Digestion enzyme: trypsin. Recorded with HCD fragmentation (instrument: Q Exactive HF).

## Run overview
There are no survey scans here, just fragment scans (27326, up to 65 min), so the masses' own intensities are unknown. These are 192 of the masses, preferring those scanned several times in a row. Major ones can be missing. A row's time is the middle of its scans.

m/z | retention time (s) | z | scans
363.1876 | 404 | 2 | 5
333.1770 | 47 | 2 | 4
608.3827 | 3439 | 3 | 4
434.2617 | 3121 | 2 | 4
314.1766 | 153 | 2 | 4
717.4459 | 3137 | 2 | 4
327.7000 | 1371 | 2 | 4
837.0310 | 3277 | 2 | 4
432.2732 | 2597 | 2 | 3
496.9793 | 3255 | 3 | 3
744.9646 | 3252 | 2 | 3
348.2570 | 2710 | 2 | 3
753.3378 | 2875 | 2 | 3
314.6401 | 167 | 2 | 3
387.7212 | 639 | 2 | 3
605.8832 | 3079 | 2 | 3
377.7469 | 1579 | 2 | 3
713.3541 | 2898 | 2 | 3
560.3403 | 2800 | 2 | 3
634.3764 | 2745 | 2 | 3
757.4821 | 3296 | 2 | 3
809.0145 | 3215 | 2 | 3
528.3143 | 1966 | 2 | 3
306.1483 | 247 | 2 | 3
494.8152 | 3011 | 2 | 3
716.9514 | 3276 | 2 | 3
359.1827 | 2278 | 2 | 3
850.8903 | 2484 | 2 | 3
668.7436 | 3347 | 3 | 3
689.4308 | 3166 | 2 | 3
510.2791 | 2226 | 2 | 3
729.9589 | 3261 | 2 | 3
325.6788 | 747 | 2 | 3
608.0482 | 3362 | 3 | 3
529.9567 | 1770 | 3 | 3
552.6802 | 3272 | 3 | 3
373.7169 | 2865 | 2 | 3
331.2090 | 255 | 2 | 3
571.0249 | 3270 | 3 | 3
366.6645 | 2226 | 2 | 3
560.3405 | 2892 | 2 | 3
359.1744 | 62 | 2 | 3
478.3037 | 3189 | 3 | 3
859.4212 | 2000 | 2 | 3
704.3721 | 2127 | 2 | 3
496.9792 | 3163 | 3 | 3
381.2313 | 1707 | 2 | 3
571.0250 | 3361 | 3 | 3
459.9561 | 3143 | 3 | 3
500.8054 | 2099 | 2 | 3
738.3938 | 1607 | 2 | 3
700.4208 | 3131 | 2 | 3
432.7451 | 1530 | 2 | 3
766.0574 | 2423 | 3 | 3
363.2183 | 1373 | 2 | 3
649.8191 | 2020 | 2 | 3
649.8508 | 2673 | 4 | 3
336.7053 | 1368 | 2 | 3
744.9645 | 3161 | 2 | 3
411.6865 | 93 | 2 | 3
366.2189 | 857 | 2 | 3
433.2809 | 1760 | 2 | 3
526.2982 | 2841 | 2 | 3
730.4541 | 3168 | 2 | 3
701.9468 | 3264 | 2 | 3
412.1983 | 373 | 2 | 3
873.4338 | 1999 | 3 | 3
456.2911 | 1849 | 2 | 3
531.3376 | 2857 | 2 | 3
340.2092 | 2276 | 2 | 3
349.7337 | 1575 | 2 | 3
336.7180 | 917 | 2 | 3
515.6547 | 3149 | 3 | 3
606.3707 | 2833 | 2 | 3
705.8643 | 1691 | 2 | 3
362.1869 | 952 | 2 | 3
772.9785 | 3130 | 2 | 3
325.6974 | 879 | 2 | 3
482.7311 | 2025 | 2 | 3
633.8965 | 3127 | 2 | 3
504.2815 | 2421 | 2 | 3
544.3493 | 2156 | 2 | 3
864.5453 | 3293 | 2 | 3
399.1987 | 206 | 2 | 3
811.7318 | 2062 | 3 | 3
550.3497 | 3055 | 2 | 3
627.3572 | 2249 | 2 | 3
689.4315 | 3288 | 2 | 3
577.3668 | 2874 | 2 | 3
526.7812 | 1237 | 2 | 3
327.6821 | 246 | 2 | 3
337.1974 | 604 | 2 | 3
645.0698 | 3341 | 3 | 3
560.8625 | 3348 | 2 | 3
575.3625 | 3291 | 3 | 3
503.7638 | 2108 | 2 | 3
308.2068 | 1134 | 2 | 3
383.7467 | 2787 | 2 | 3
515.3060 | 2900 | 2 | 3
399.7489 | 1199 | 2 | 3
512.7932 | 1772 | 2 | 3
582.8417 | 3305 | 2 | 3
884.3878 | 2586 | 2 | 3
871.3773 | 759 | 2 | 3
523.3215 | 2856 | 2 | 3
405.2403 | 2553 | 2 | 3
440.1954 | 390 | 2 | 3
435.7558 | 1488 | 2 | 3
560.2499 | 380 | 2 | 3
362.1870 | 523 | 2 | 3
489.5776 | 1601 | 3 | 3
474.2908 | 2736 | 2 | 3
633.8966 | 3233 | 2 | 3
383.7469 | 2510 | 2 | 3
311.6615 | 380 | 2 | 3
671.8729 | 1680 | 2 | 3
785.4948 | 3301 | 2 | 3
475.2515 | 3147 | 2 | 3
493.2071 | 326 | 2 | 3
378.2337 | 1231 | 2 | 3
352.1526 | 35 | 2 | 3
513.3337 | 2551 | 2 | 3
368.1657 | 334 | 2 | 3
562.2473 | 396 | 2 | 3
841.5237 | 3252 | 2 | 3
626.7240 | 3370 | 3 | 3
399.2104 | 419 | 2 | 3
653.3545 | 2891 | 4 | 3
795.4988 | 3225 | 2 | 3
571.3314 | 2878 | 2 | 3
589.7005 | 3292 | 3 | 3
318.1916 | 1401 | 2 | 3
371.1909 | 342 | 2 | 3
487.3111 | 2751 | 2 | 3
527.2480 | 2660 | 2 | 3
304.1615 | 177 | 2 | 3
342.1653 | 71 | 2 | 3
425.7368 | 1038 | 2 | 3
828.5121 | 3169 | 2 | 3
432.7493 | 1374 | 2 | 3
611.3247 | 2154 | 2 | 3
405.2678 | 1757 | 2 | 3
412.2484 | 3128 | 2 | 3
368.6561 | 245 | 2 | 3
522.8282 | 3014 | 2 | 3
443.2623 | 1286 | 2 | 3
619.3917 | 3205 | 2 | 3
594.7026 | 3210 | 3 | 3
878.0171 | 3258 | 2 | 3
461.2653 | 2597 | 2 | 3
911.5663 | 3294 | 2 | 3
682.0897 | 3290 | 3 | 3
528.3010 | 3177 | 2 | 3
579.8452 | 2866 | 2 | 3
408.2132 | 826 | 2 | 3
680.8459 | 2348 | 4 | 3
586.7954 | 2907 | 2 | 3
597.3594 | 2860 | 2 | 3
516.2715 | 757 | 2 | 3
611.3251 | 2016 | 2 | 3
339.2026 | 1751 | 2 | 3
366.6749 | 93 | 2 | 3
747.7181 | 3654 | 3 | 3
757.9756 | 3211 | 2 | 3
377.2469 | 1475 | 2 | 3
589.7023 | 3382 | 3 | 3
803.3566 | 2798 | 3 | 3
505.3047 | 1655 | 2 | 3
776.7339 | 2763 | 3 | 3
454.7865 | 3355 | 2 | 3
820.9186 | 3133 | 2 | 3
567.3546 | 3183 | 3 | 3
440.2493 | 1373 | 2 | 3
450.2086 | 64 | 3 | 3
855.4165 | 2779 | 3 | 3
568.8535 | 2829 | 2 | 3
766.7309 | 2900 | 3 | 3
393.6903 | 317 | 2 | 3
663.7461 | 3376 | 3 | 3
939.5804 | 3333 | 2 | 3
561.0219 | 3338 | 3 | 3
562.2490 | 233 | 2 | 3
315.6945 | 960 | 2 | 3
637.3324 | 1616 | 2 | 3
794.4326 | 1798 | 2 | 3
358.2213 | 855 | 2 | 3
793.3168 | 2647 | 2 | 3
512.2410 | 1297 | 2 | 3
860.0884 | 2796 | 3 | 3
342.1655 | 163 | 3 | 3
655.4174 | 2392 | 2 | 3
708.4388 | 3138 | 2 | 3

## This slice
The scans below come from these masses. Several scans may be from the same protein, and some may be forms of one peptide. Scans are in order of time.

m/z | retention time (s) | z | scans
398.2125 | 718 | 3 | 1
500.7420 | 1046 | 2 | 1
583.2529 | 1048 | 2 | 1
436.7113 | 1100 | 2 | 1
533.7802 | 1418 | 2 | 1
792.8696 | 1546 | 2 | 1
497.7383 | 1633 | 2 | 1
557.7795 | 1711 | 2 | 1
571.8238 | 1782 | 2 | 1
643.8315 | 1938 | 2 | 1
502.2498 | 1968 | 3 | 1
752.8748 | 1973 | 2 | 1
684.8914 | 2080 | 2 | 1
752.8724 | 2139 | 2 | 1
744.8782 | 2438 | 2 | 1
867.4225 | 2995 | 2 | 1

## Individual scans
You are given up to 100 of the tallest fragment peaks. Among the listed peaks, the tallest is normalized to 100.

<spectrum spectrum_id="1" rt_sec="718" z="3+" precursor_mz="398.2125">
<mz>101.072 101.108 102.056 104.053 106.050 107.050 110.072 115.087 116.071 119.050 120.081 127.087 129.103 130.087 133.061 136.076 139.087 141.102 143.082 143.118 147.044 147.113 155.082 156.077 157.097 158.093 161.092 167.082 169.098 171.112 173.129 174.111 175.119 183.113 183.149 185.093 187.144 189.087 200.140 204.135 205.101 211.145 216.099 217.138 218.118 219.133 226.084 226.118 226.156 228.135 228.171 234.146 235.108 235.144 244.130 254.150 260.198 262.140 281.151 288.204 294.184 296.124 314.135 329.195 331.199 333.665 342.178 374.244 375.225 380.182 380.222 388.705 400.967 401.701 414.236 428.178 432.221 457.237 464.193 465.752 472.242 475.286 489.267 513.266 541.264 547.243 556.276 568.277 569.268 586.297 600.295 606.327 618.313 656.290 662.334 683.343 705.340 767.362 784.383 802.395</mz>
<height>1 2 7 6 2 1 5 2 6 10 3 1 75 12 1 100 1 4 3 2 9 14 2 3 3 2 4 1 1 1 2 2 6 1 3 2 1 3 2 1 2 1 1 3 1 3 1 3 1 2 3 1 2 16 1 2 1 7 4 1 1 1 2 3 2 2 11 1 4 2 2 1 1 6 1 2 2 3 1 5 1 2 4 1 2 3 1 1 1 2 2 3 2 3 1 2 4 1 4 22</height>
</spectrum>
Peak annotations: y1 +K (147.113), y2 +D (262.140), y3 +L (375.225), y4 +N (489.267), y5 +E (618.313), y6 +S (705.340), y7 +P (802.395), y7^2 (401.701), y8^2 +K (465.752), y1-18 (129.103), y1-17 (130.087), y2-18 (244.130), y4-17 (472.242), y5-18 (600.295), y7-18 (784.383), a2 (235.144), internal-PS-28 (157.097), internal-PS-18 (167.082), internal-PS (185.093), internal-NL-28 (200.140), internal-KP (226.156), internal-NL (228.135), internal-VK (228.171), internal-PSE-18 (296.124), internal-PSE (314.135), internal-PSEN (428.178), internal-PSENL (541.264), internal-PSENLD (656.290), imm K (101.108), imm E (102.056), imm Y (136.076)
Top candidate: YVKPSENLDK
ID confidence: 0.99

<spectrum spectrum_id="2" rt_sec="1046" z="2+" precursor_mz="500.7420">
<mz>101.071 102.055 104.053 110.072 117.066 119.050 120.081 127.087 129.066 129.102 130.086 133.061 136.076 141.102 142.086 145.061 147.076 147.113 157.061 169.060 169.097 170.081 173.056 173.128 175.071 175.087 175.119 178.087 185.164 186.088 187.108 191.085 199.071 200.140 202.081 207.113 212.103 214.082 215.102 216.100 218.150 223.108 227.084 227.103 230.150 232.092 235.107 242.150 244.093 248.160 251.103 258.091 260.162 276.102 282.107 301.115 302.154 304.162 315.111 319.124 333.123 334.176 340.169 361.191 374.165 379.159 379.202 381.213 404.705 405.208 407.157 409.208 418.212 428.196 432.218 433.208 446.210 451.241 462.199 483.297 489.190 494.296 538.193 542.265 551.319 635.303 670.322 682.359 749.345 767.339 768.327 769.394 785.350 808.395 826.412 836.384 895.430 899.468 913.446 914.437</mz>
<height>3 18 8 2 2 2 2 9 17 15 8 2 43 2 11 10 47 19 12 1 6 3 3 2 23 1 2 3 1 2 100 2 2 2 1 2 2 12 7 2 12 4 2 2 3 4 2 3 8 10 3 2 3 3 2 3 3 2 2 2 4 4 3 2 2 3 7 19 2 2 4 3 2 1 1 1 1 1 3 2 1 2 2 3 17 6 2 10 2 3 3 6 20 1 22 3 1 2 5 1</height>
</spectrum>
Peak annotations: y1 +K (147.113), y2 +A (218.150), y3 +Y (381.213), y4 +I (494.296), y5 +G (551.319), y6 +M (682.359), y7 +S (769.394), y8 +G (826.412), y9 +S (913.446), b2 +SS (175.071), b3 +G (232.092), b4 +S (319.124), y1-18 (129.102), y1-17 (130.086), y2-18 (200.140), y8-18 (808.395), y8-18^2 (404.705), y9-18 (895.430), b2-18 (157.061), b3-18 (214.082), b4-18 (301.115), a2 (147.076), internal-SG-28 (117.066), internal-SG (145.061), internal-YA-28 (207.113), internal-YA (235.107), internal-GSM-18 (258.091), internal-GSM (276.102), internal-MGI (302.154), internal-GSMG (333.123), internal-GIY (334.176), imm M (104.053), imm Y (136.076)
Top candidate: SSGSMGIYAK
ID confidence: 0.99

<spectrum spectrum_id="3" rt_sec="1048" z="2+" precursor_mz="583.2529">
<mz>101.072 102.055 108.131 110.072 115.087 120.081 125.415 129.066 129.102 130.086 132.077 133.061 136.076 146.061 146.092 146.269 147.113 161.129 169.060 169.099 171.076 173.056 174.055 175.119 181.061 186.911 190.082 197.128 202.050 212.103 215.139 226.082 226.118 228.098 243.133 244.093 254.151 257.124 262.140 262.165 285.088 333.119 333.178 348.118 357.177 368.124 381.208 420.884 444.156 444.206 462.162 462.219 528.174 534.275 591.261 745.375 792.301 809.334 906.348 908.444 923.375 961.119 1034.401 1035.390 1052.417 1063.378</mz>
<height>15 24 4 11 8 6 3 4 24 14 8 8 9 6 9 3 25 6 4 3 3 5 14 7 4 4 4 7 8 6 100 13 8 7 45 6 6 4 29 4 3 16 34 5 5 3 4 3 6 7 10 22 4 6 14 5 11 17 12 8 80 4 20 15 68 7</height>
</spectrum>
Peak annotations: y1 +K (147.113), y2 +D (262.140), y3 +A (333.178), y4 +E (462.219), y5 +E (591.261), y6 +W(+31.99) (809.334), y7 +N (923.375), y8 +E (1052.417), b2 +IE (243.133), b3 +N (357.177), y1-18 (129.102), y1-17 (130.086), y4-18 (444.206), y6-17 (792.301), y7-17 (906.348), y8-18 (1034.401), y8-17 (1035.390), a2 (215.139), internal-EN-18 (226.082), internal-EN (244.093), internal-NW(+31.99) (333.119), internal-W(+31.99)E (348.118), internal-ENW(+31.99) (462.162), imm E (102.055)
Top candidate: IENW(+31.99)EEADK
ID confidence: 0.90

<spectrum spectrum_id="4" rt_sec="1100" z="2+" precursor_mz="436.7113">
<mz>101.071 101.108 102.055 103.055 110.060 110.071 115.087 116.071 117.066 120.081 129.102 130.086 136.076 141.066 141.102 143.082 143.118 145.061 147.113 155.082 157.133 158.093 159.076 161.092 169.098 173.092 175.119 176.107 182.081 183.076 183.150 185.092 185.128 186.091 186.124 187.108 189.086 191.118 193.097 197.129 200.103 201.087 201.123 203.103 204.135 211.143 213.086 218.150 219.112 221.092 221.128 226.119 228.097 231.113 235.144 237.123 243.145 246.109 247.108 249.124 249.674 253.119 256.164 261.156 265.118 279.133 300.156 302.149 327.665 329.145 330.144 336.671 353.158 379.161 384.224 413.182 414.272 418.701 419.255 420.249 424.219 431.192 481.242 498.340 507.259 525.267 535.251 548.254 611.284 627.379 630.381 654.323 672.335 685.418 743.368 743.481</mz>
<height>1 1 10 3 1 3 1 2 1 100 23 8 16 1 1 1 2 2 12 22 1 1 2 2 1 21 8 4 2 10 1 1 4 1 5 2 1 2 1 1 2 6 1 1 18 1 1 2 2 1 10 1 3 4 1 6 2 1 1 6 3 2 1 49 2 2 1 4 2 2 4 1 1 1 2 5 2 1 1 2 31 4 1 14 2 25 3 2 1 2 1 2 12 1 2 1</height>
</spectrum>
Peak annotations: y1 +K (147.113), y2 +G (204.135), y3 +G (261.156), y4 +Y (424.219), y5 +T (525.267), y6 +F (672.335), y6^2 (336.671), y7 +A (743.368), b2 +EA (201.087), y1-18 (129.102), y1-17 (130.086), y2-18 (186.124), y2-17 (187.108), y3-18 (243.145), y5-18 (507.259), y6-18 (654.323), y6-18^2 (327.665), b2-18 (183.076), b3-18 (330.144), b4-18 (431.192), a1 (102.055), a2 (173.092), internal-AF-28 (191.118), internal-YG-28 (193.097), internal-AF (219.112), internal-YG (221.092), internal-FT-28 (221.128), internal-FT-18 (231.113), internal-TY-28 (237.123), internal-TY-18 (247.108), internal-FT (249.124), internal-TY (265.118), internal-TYGG (379.161), imm K (101.108), imm F (120.081), imm Y (136.076)
Top candidate: EAFTYGGK
ID confidence: 0.99

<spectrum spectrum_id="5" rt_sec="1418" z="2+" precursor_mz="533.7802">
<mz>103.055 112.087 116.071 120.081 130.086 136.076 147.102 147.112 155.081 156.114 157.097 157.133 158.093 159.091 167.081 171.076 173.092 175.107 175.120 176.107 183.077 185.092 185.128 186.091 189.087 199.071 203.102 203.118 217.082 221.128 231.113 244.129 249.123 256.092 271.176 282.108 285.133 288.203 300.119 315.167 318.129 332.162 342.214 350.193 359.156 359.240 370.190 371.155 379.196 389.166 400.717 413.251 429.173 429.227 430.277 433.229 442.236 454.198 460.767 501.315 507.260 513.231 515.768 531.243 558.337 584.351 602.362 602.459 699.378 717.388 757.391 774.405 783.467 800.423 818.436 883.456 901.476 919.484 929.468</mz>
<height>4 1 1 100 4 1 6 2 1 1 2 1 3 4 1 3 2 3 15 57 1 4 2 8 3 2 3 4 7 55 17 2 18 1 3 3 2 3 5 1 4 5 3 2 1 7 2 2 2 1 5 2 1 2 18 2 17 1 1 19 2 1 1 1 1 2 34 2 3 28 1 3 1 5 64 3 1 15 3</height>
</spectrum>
Peak annotations: y1 +R (175.120), y2 +L (288.203), y3 +A (359.240), y4 +A (430.277), y5 +A (501.315), y6 +T (602.362), y7 +D (717.388), y8 +T (818.436), y9 +T (919.484), b2 +FT (249.123), y1-17 (158.093), y2-17 (271.176), y3-17 (342.214), y4-17 (413.251), y6-18 (584.351), y7-18 (699.378), y7-18^2 (350.193), y8-18 (800.423), y8-18^2 (400.717), y9-18 (901.476), b2-18 (231.113), b3-18 (332.162), a2 (221.128), internal-TA-18 (155.081), internal-AL-28 (157.133), internal-TA (173.092), internal-TT-28 (175.107), internal-TT-18 (185.092), internal-AL (185.128), internal-TD-28 (189.087), internal-TD-18 (199.071), internal-TT (203.102), internal-TD (217.082), internal-TAA (244.129), internal-TTD-18 (300.119), internal-TAAA (315.167), internal-TTD (318.129), internal-DTAA (359.156), internal-TDTA (389.166), imm R-17 (112.087), imm F (120.081)
Top candidate: FTTDTAAALR
ID confidence: 0.99

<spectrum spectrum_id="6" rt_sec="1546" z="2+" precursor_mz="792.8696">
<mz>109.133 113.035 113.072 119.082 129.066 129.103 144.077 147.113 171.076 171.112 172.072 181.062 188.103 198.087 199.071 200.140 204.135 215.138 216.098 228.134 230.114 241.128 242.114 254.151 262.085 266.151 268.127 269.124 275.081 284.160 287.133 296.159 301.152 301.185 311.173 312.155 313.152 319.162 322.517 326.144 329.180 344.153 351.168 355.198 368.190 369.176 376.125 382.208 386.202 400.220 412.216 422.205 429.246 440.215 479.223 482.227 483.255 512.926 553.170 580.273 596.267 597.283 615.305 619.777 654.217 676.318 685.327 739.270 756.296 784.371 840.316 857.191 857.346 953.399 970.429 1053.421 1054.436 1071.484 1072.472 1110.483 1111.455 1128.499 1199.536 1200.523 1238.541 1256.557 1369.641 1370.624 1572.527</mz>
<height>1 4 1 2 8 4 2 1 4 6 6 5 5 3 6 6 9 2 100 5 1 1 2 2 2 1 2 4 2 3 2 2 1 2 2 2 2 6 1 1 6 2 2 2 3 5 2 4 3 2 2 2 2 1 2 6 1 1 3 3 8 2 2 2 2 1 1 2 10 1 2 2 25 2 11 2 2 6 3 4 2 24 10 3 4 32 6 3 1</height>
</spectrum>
Peak annotations: y1 +K (147.113), y2 +G (204.135), y3 +D (319.162), y4 +Y (482.227), y5 +N (596.267), y6 +C(+57.02) (756.296), y7 +T (857.346), y8 +I (970.429), y9 +T (1071.484), y10 +G (1128.499), y11 +A (1199.536), y12 +G (1256.557), y13 +I (1369.641), y13^2 (685.327), b2 +TN (216.098), b3 +I (329.180), b4 +G (386.202), b7 +AGT (615.305), y1-18 (129.103), y3-18 (301.152), y6-17 (739.270), y7-17 (840.316), y8-17 (953.399), y10-18 (1110.483), y12-18 (1238.541), y12-18^2 (619.777), y13-18^2 (676.318), b2-18 (198.087), b2-17 (199.071), b3-18 (311.173), b3-17 (312.155), b4-18 (368.190), b4-17 (369.176), b5-17 (440.215), a2 (188.103), a3 (301.185), internal-GA (129.066), internal-IG (171.112), internal-NI-28 (200.140), internal-TI (215.138), internal-NI (228.134), internal-AGT (230.114), internal-TC(+57.02) (262.085), internal-C(+57.02)N (275.081), internal-GAGT (287.133), internal-TC(+57.02)N (376.125), internal-C(+57.02)NYD (553.170)
Top candidate: TNIGAGTITC(+57.02)NYDGK
ID confidence: 0.99

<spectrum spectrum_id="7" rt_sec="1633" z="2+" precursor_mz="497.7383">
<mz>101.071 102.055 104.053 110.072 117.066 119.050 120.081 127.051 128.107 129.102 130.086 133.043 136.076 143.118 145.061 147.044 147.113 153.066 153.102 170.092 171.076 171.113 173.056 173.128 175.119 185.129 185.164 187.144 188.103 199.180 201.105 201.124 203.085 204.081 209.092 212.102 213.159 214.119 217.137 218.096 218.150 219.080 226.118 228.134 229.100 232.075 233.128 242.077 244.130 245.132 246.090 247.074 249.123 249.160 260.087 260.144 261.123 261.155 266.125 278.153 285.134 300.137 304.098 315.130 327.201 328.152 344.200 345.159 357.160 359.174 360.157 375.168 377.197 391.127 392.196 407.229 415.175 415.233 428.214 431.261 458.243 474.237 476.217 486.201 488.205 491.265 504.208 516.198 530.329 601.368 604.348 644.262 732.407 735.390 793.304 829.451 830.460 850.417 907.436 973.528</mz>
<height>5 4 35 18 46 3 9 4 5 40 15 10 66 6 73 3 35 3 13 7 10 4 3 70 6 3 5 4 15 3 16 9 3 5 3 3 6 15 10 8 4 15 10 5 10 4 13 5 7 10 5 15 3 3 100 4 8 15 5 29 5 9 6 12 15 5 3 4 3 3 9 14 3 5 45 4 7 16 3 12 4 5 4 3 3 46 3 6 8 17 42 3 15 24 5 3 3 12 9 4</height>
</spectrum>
Peak annotations: y1 +K (147.113), y2 +M (278.153), y3 +N (392.196), y4 +V (491.265), y5 +L (604.348), y6 +M (735.390), y7 +D (850.417), y8 +G (907.436), b2 +SG (145.061), b3 +D (260.087), b4 +M (391.127), b5 +L (504.208), y1-18 (129.102), y1-17 (130.086), y2-18 (260.144), y2-17 (261.123), y3-17 (375.168), y4-17 (474.237), b2-18 (127.051), b3-18 (242.077), b5-18 (486.201), a2 (117.066), a5 (476.217), internal-GD (173.056), internal-LV-28 (185.164), internal-LV (213.159), internal-VN (214.119), internal-ML-28 (217.137), internal-NM-28 (218.096), internal-DM-28 (219.080), internal-ML (245.132), internal-NM (246.090), internal-DM (247.074), internal-GDM (304.098), internal-LVN (327.201), internal-MLV (344.200), internal-VNM (345.159), internal-DML (360.157), internal-MLVN (458.243), imm M (104.053)
Top candidate: SGDMLVNMK
ID confidence: 0.99

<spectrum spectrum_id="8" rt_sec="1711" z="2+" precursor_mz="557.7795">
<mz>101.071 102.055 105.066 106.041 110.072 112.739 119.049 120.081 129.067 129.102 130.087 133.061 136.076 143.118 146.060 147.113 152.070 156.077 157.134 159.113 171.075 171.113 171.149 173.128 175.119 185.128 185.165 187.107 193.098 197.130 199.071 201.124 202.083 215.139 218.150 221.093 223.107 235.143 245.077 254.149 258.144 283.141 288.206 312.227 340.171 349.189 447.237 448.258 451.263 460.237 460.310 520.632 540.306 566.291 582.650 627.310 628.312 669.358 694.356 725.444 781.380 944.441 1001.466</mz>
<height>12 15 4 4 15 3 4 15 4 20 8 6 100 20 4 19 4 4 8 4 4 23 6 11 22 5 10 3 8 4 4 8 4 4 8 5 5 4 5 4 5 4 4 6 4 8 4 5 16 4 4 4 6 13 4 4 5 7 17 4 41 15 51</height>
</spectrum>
Peak annotations: y1 +R (175.119), y2 +L (288.206), y3 +Y (451.263), y4 +D (566.291), y5 +Q (694.356), y6 +S (781.380), y7 +Y (944.441), y8 +G (1001.466), b2 +IG (171.113), a2 (143.118), internal-GY-28 (193.098), internal-GY (221.093), imm Q (101.071), imm Y (136.076)
Top candidate: IGYSQDYLR
ID confidence: 0.99

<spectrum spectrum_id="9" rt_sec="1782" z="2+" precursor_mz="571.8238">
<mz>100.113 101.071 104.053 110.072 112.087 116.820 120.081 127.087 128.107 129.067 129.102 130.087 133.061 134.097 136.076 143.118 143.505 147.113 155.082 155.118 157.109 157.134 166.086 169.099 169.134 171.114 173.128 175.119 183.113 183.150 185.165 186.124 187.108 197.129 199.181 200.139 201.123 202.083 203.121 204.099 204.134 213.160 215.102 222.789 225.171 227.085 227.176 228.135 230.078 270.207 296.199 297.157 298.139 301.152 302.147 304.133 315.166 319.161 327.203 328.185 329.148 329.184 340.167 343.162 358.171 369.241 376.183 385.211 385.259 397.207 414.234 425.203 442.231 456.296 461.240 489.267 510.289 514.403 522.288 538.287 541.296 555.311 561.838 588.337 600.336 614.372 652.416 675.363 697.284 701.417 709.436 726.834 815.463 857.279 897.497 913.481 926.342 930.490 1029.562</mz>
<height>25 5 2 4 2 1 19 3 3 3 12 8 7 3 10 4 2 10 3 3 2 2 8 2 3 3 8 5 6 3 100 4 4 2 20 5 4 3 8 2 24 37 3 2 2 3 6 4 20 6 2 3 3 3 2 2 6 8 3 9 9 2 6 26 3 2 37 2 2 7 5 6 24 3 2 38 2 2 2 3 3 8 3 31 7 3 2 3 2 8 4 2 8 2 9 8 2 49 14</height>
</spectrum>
Peak annotations: y1 +K (147.113), y2 +G (204.134), y3 +D (319.161), y4 +G (376.183), y5 +I (489.267), y6 +V (588.337), y7 +I (701.417), y8 +N (815.463), y9 +D (930.490), y10 +V (1029.562), b2 +IV (213.160), b3 +D (328.185), b4 +N (442.231), b5 +I (555.311), y1-18 (129.102), y1-17 (130.087), y2-18 (186.124), y2-17 (187.108), y3-18 (301.152), y4-18 (358.171), b4-17 (425.203), b5-17 (538.287), a2 (185.165), a4 (414.234), internal-IG-28 (143.118), internal-IG (171.114), internal-NI-28 (200.139), internal-DN-28 (202.083), internal-VD (215.102), internal-NI (228.135), internal-DN (230.078), internal-NIV (327.203), internal-VDN (329.148), internal-DNI (343.162), internal-VIGD (385.211)
Top candidate: IVDNIVIGDGK
ID confidence: 0.99

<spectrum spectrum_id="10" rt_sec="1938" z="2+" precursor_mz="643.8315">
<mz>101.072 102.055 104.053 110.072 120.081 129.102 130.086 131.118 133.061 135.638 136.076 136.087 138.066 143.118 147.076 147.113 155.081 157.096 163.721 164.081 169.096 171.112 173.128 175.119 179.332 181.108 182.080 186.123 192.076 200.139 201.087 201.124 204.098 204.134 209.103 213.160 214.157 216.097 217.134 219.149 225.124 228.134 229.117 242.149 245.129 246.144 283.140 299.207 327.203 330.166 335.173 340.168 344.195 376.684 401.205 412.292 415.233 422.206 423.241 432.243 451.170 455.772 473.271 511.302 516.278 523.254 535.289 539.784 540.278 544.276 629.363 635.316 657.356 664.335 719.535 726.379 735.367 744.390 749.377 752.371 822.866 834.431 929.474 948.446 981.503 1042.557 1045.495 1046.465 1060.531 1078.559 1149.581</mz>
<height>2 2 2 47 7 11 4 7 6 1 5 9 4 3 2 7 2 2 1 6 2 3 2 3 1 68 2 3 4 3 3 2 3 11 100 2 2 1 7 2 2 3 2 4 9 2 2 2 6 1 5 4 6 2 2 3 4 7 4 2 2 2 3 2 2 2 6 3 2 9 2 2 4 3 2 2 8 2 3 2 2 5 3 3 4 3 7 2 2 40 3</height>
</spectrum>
Peak annotations: y1 +K (147.113), y2 +G (204.134), y3 +M (335.173), y4 +S (422.206), y5 +L (535.289), y6 +E (664.335), y7 +A (735.367), y8 +V (834.431), y9 +F (981.503), y10 +P (1078.559), y10^2 (539.784), y11 +A (1149.581), b2 +HA (209.103), b7 (752.371), b7^2 (376.684), y1-18 (129.102), y1-17 (130.086), y2-18 (186.123), a2 (181.108), precursor-17^2 (635.316), internal-VA-28 (143.118), internal-AP (169.096), internal-VA (171.112), internal-LS-28 (173.128), internal-AE (201.087), internal-LS (201.124), internal-PF-28 (217.134), internal-PF (245.129), internal-ELS (330.166), internal-PFV (344.195), internal-AELS (401.205), internal-APFV (415.233), internal-PFVAE (544.276), internal-PFVAEL (657.356), imm E (102.055), imm M (104.053), imm H (110.072), imm F (120.081)
Top candidate: HAPFVAELSMGK
ID confidence: 0.99

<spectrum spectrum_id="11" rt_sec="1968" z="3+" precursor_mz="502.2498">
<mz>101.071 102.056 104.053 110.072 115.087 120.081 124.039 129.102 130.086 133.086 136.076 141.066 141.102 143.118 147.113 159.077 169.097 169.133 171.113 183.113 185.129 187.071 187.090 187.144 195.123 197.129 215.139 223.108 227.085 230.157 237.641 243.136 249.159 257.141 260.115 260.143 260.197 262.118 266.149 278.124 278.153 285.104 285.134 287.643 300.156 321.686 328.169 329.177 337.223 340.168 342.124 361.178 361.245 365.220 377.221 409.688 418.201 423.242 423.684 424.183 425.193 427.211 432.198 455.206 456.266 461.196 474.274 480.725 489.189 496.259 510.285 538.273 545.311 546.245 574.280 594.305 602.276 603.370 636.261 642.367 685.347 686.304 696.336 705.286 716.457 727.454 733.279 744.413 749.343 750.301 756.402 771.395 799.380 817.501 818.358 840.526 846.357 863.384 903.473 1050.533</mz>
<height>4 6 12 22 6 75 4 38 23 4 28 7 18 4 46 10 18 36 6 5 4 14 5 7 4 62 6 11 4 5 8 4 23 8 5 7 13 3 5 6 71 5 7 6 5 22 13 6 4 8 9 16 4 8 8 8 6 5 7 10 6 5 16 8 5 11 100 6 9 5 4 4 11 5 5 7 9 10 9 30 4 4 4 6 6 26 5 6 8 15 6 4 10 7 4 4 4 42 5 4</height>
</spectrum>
Peak annotations: y1 +K (147.113), y2 +M (278.153), y3 +V (377.221), y4 +P (474.274), y4^2 (237.641), y5 +A (545.311), y6 +P (642.367), y6^2 (321.686), y7 +N (756.402), y8 +F (903.473), y9 +F (1050.533), y10^2 +H (594.305), y12^2 +GM(+15.99) (696.336), b2 +IG (171.113), b4 +M(+15.99)H (455.206), b5 +F (602.276), b6 +F (749.343), b7 +N (863.384), b7^2 (432.198), b8^2 +P (480.725), y1-18 (129.102), y1-17 (130.086), y2-18 (260.143), y4-18 (456.266), b5-64 (538.273), b6-64 (685.347), b7-17 (846.357), b7-17^2 (423.684), a2 (143.118), a4 (427.211), a5 (574.280), internal-PA-28 (141.102), internal-PA (169.097), internal-PV-28 (169.133), internal-PV (197.129), internal-HF-28 (257.141), internal-FN (262.118), internal-PAP (266.149), internal-M(+15.99)H (285.104), internal-HF (285.134), internal-PVM (328.169), internal-GM(+15.99)H (342.124), internal-PAPV (365.220), internal-GM(+15.99)HF (489.189), internal-PAPVM (496.259), internal-HFFN (546.245), imm M (104.053), imm H (110.072), imm F (120.081)
Top candidate: IGM(+15.99)HFFNPAPVMK
ID confidence: 0.90

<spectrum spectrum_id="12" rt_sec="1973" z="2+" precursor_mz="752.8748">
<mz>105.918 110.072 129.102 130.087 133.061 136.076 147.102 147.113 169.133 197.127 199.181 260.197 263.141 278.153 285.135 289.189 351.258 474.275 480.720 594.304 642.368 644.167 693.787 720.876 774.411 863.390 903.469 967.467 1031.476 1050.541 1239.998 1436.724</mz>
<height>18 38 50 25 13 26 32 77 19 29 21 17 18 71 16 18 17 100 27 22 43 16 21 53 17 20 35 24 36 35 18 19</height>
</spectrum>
Same neutral mass as scan 11, at another charge and at about the same time. Recurring here: that scan's b8^2, y1, y2, y4, y6, y8, y9 and y10^2.
Peak annotations: y1 +K (147.113), y2 +M (278.153), y4 +PV (474.275), y6 +PA (642.368), y8 +FN (903.469), y9 +F (1050.541), y10^2 +H (594.304), b7 (863.390), b8^2 +P (480.720), b9 +A (1031.476), y1-18 (129.102), y1-17 (130.087), precursor-64^2 (720.876), internal-PV-28 (169.133), internal-PV (197.127), internal-HF (285.135), imm H (110.072)
Top candidate: IGM(+15.99)HFFNPAPVMK
ID confidence: 0.99

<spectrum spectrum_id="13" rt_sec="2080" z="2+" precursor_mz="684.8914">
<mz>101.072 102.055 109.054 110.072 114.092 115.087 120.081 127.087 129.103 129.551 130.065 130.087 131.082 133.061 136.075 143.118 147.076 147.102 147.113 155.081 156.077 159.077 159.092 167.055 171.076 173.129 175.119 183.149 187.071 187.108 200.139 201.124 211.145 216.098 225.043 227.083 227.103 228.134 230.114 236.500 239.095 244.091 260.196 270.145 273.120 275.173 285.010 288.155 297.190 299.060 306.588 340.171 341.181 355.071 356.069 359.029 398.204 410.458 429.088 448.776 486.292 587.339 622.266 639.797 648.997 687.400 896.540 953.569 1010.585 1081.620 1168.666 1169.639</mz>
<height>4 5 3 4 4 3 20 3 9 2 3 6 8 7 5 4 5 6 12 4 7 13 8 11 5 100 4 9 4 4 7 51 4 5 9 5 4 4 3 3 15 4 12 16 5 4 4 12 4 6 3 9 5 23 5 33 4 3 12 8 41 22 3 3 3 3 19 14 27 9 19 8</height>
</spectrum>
Peak annotations: y1 +K (147.113), y2 +L (260.196), y4 +PE (486.292), y5 +T (587.339), y8 +PIV (896.540), y8^2 (448.776), y9 +G (953.569), y10 +G (1010.585), y11 +A (1081.620), y12 +S (1168.666), b2 +SL (201.124), b3 +S (288.155), y1-18 (129.103), y1-17 (130.087), b3-18 (270.145), b4-18 (341.181), b5-18 (398.204), a2 (173.129), internal-GP-28 (127.087), internal-SA-28 (131.082), internal-GP (155.081), internal-SA (159.077), internal-PI-28 (183.149), internal-PI (211.145), internal-SAG (216.098), internal-PE (227.103), internal-SAGG (273.120), imm E (102.055)
Top candidate: SLSAGGPIVTPELK
ID confidence: 0.99

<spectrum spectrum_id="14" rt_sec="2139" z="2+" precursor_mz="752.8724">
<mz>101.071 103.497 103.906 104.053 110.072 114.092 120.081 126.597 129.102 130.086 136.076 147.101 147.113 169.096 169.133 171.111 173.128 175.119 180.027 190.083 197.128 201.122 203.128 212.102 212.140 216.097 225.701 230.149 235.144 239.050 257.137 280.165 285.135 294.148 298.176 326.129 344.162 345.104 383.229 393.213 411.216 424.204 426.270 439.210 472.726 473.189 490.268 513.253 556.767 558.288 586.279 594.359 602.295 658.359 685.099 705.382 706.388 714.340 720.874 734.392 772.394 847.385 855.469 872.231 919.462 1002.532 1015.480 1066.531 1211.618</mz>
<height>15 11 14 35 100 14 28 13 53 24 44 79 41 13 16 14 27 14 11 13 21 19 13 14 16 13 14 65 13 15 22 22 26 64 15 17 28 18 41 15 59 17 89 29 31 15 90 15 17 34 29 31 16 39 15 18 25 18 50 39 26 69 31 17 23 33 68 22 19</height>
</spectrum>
Peak annotations: y1 +K (147.113), y2 +M(+15.99) (294.148), y3 +V (393.213), y4 +P (490.268), y6 +PA (658.359), y7 +N (772.394), y8 +F (919.462), y9 +F (1066.531), y10^2 +H (602.295), b2 +IG (171.111), b4 +MH (439.210), b5 +F (586.279), b7 +FN (847.385), b7^2 (424.204), b8^2 +P (472.726), b9 +A (1015.480), b10^2 +P (556.767), b11 +V (1211.618), y1-18 (129.102), y1-17 (130.086), y2-64 (230.149), y4-64 (426.270), y6-64 (594.359), y8-64 (855.469), y9-64 (1002.532), a4 (411.216), precursor-64^2 (720.874), internal-PA (169.096), internal-PV-28 (169.133), internal-PV (197.128), internal-NP (212.102), internal-HF-28 (257.137), internal-HF (285.135), internal-GMH (326.129), internal-PVM(+15.99) (344.162), imm M (104.053), imm H (110.072), imm F (120.081)
Top candidate: IGMHFFNPAPVM(+15.99)K
ID confidence: 0.99

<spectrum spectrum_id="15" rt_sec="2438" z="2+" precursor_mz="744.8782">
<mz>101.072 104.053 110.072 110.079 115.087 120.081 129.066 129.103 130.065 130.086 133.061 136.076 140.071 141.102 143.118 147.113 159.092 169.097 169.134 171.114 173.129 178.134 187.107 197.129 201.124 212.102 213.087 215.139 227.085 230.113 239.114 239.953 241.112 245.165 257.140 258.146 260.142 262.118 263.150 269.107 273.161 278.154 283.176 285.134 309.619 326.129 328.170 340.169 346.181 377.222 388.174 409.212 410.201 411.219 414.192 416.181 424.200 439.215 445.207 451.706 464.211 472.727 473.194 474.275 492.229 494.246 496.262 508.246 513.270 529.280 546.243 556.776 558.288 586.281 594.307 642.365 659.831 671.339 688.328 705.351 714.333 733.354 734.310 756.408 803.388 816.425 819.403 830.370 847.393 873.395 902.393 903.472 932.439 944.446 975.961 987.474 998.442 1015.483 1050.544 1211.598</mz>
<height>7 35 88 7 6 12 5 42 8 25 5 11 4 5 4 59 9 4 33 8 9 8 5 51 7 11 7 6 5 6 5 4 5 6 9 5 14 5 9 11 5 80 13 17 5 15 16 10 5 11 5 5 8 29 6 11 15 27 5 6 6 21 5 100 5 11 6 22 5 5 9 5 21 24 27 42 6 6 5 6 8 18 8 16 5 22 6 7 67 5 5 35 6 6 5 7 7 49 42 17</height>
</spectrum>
Relative to scan 11, the neutral mass is about 15.99 Da lighter. The peaks in common include scan 11's y2, y3, y4, y6, y7, y8, y9 and y10^2. Shifted by that mass, divided by the ion's charge: that scan's b4 to 439.215, b5 to 586.281, b6 to 733.354, b7 to 847.393, b7^2 to 424.200.
Peak annotations: y1 +K (147.113), y2 +M (278.154), y3 +V (377.222), y4 +P (474.275), y6 +PA (642.365), y7 +N (756.408), y8 +F (903.472), y9 +F (1050.544), y10^2 +H (594.307), y11^2 +M (659.831), b2 +IG (171.114), b4 +MH (439.215), b5 +F (586.281), b6 +F (733.354), b7 +N (847.393), b7^2 (424.200), b8 +P (944.446), b8^2 (472.727), b9 +A (1015.483), b9^2 (508.246), b10^2 +P (556.776), b11 +V (1211.598), y1-18 (129.103), y1-17 (130.086), y2-18 (260.142), b7-17 (830.370), b8-17^2 (464.211), a2 (143.118), a4 (411.219), a5 (558.288), a6 (705.351), a7 (819.403), internal-PA-28 (141.102), internal-PA (169.097), internal-PV-28 (169.134), internal-PV (197.129), internal-NP (212.102), internal-MH-28 (241.112), internal-HF-28 (257.140), internal-FN (262.118), internal-MH (269.107), internal-HF (285.134), internal-GMH (326.129), internal-PVM (328.170), internal-GMHF (473.194), internal-PAPVM (496.262), internal-HFFN (546.243), imm M (104.053), imm H (110.072), imm F (120.081)
Top candidate: IGMHFFNPAPVMK
ID confidence: 0.99

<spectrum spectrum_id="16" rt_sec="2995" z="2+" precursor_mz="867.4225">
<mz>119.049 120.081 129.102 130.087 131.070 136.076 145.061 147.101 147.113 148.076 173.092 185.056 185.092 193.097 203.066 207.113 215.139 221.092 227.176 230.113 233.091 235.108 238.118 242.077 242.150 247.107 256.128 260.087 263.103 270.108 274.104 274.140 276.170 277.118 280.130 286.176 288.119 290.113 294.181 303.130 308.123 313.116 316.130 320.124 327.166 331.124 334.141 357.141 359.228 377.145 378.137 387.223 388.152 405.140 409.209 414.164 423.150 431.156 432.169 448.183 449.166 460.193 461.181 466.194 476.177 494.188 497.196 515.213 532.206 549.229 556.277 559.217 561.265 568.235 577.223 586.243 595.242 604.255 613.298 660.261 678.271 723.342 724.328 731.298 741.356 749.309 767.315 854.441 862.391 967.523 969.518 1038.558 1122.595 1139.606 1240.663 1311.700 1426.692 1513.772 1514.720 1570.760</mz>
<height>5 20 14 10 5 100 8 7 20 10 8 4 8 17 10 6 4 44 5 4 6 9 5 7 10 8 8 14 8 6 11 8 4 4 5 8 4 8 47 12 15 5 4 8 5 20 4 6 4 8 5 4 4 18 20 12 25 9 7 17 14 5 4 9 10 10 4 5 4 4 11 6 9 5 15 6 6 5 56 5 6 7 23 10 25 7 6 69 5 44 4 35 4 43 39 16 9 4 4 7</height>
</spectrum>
Peak annotations: -
Top candidate: no peptide assigned

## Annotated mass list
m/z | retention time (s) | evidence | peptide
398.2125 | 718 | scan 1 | YVKPSENLDK
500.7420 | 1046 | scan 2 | SSGSMGIYAK
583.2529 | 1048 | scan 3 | IENW(+31.99)EEADK
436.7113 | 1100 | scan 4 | EAFTYGGK
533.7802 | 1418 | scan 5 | FTTDTAAALR
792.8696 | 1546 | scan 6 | TNIGAGTITC(+57.02)NYDGK
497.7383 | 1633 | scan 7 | SGDMLVNMK
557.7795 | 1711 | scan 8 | IGYSQDYLR
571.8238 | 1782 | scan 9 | IVDNIVIGDGK
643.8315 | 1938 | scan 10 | HAPFVAELSMGK
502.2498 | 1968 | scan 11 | IGM(+15.99)HFFNPAPVMK
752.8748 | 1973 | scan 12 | IGM(+15.99)HFFNPAPVMK
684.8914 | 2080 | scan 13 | SLSAGGPIVTPELK
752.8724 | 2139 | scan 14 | IGMHFFNPAPVM(+15.99)K
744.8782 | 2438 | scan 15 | IGMHFFNPAPVMK
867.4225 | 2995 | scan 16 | unknown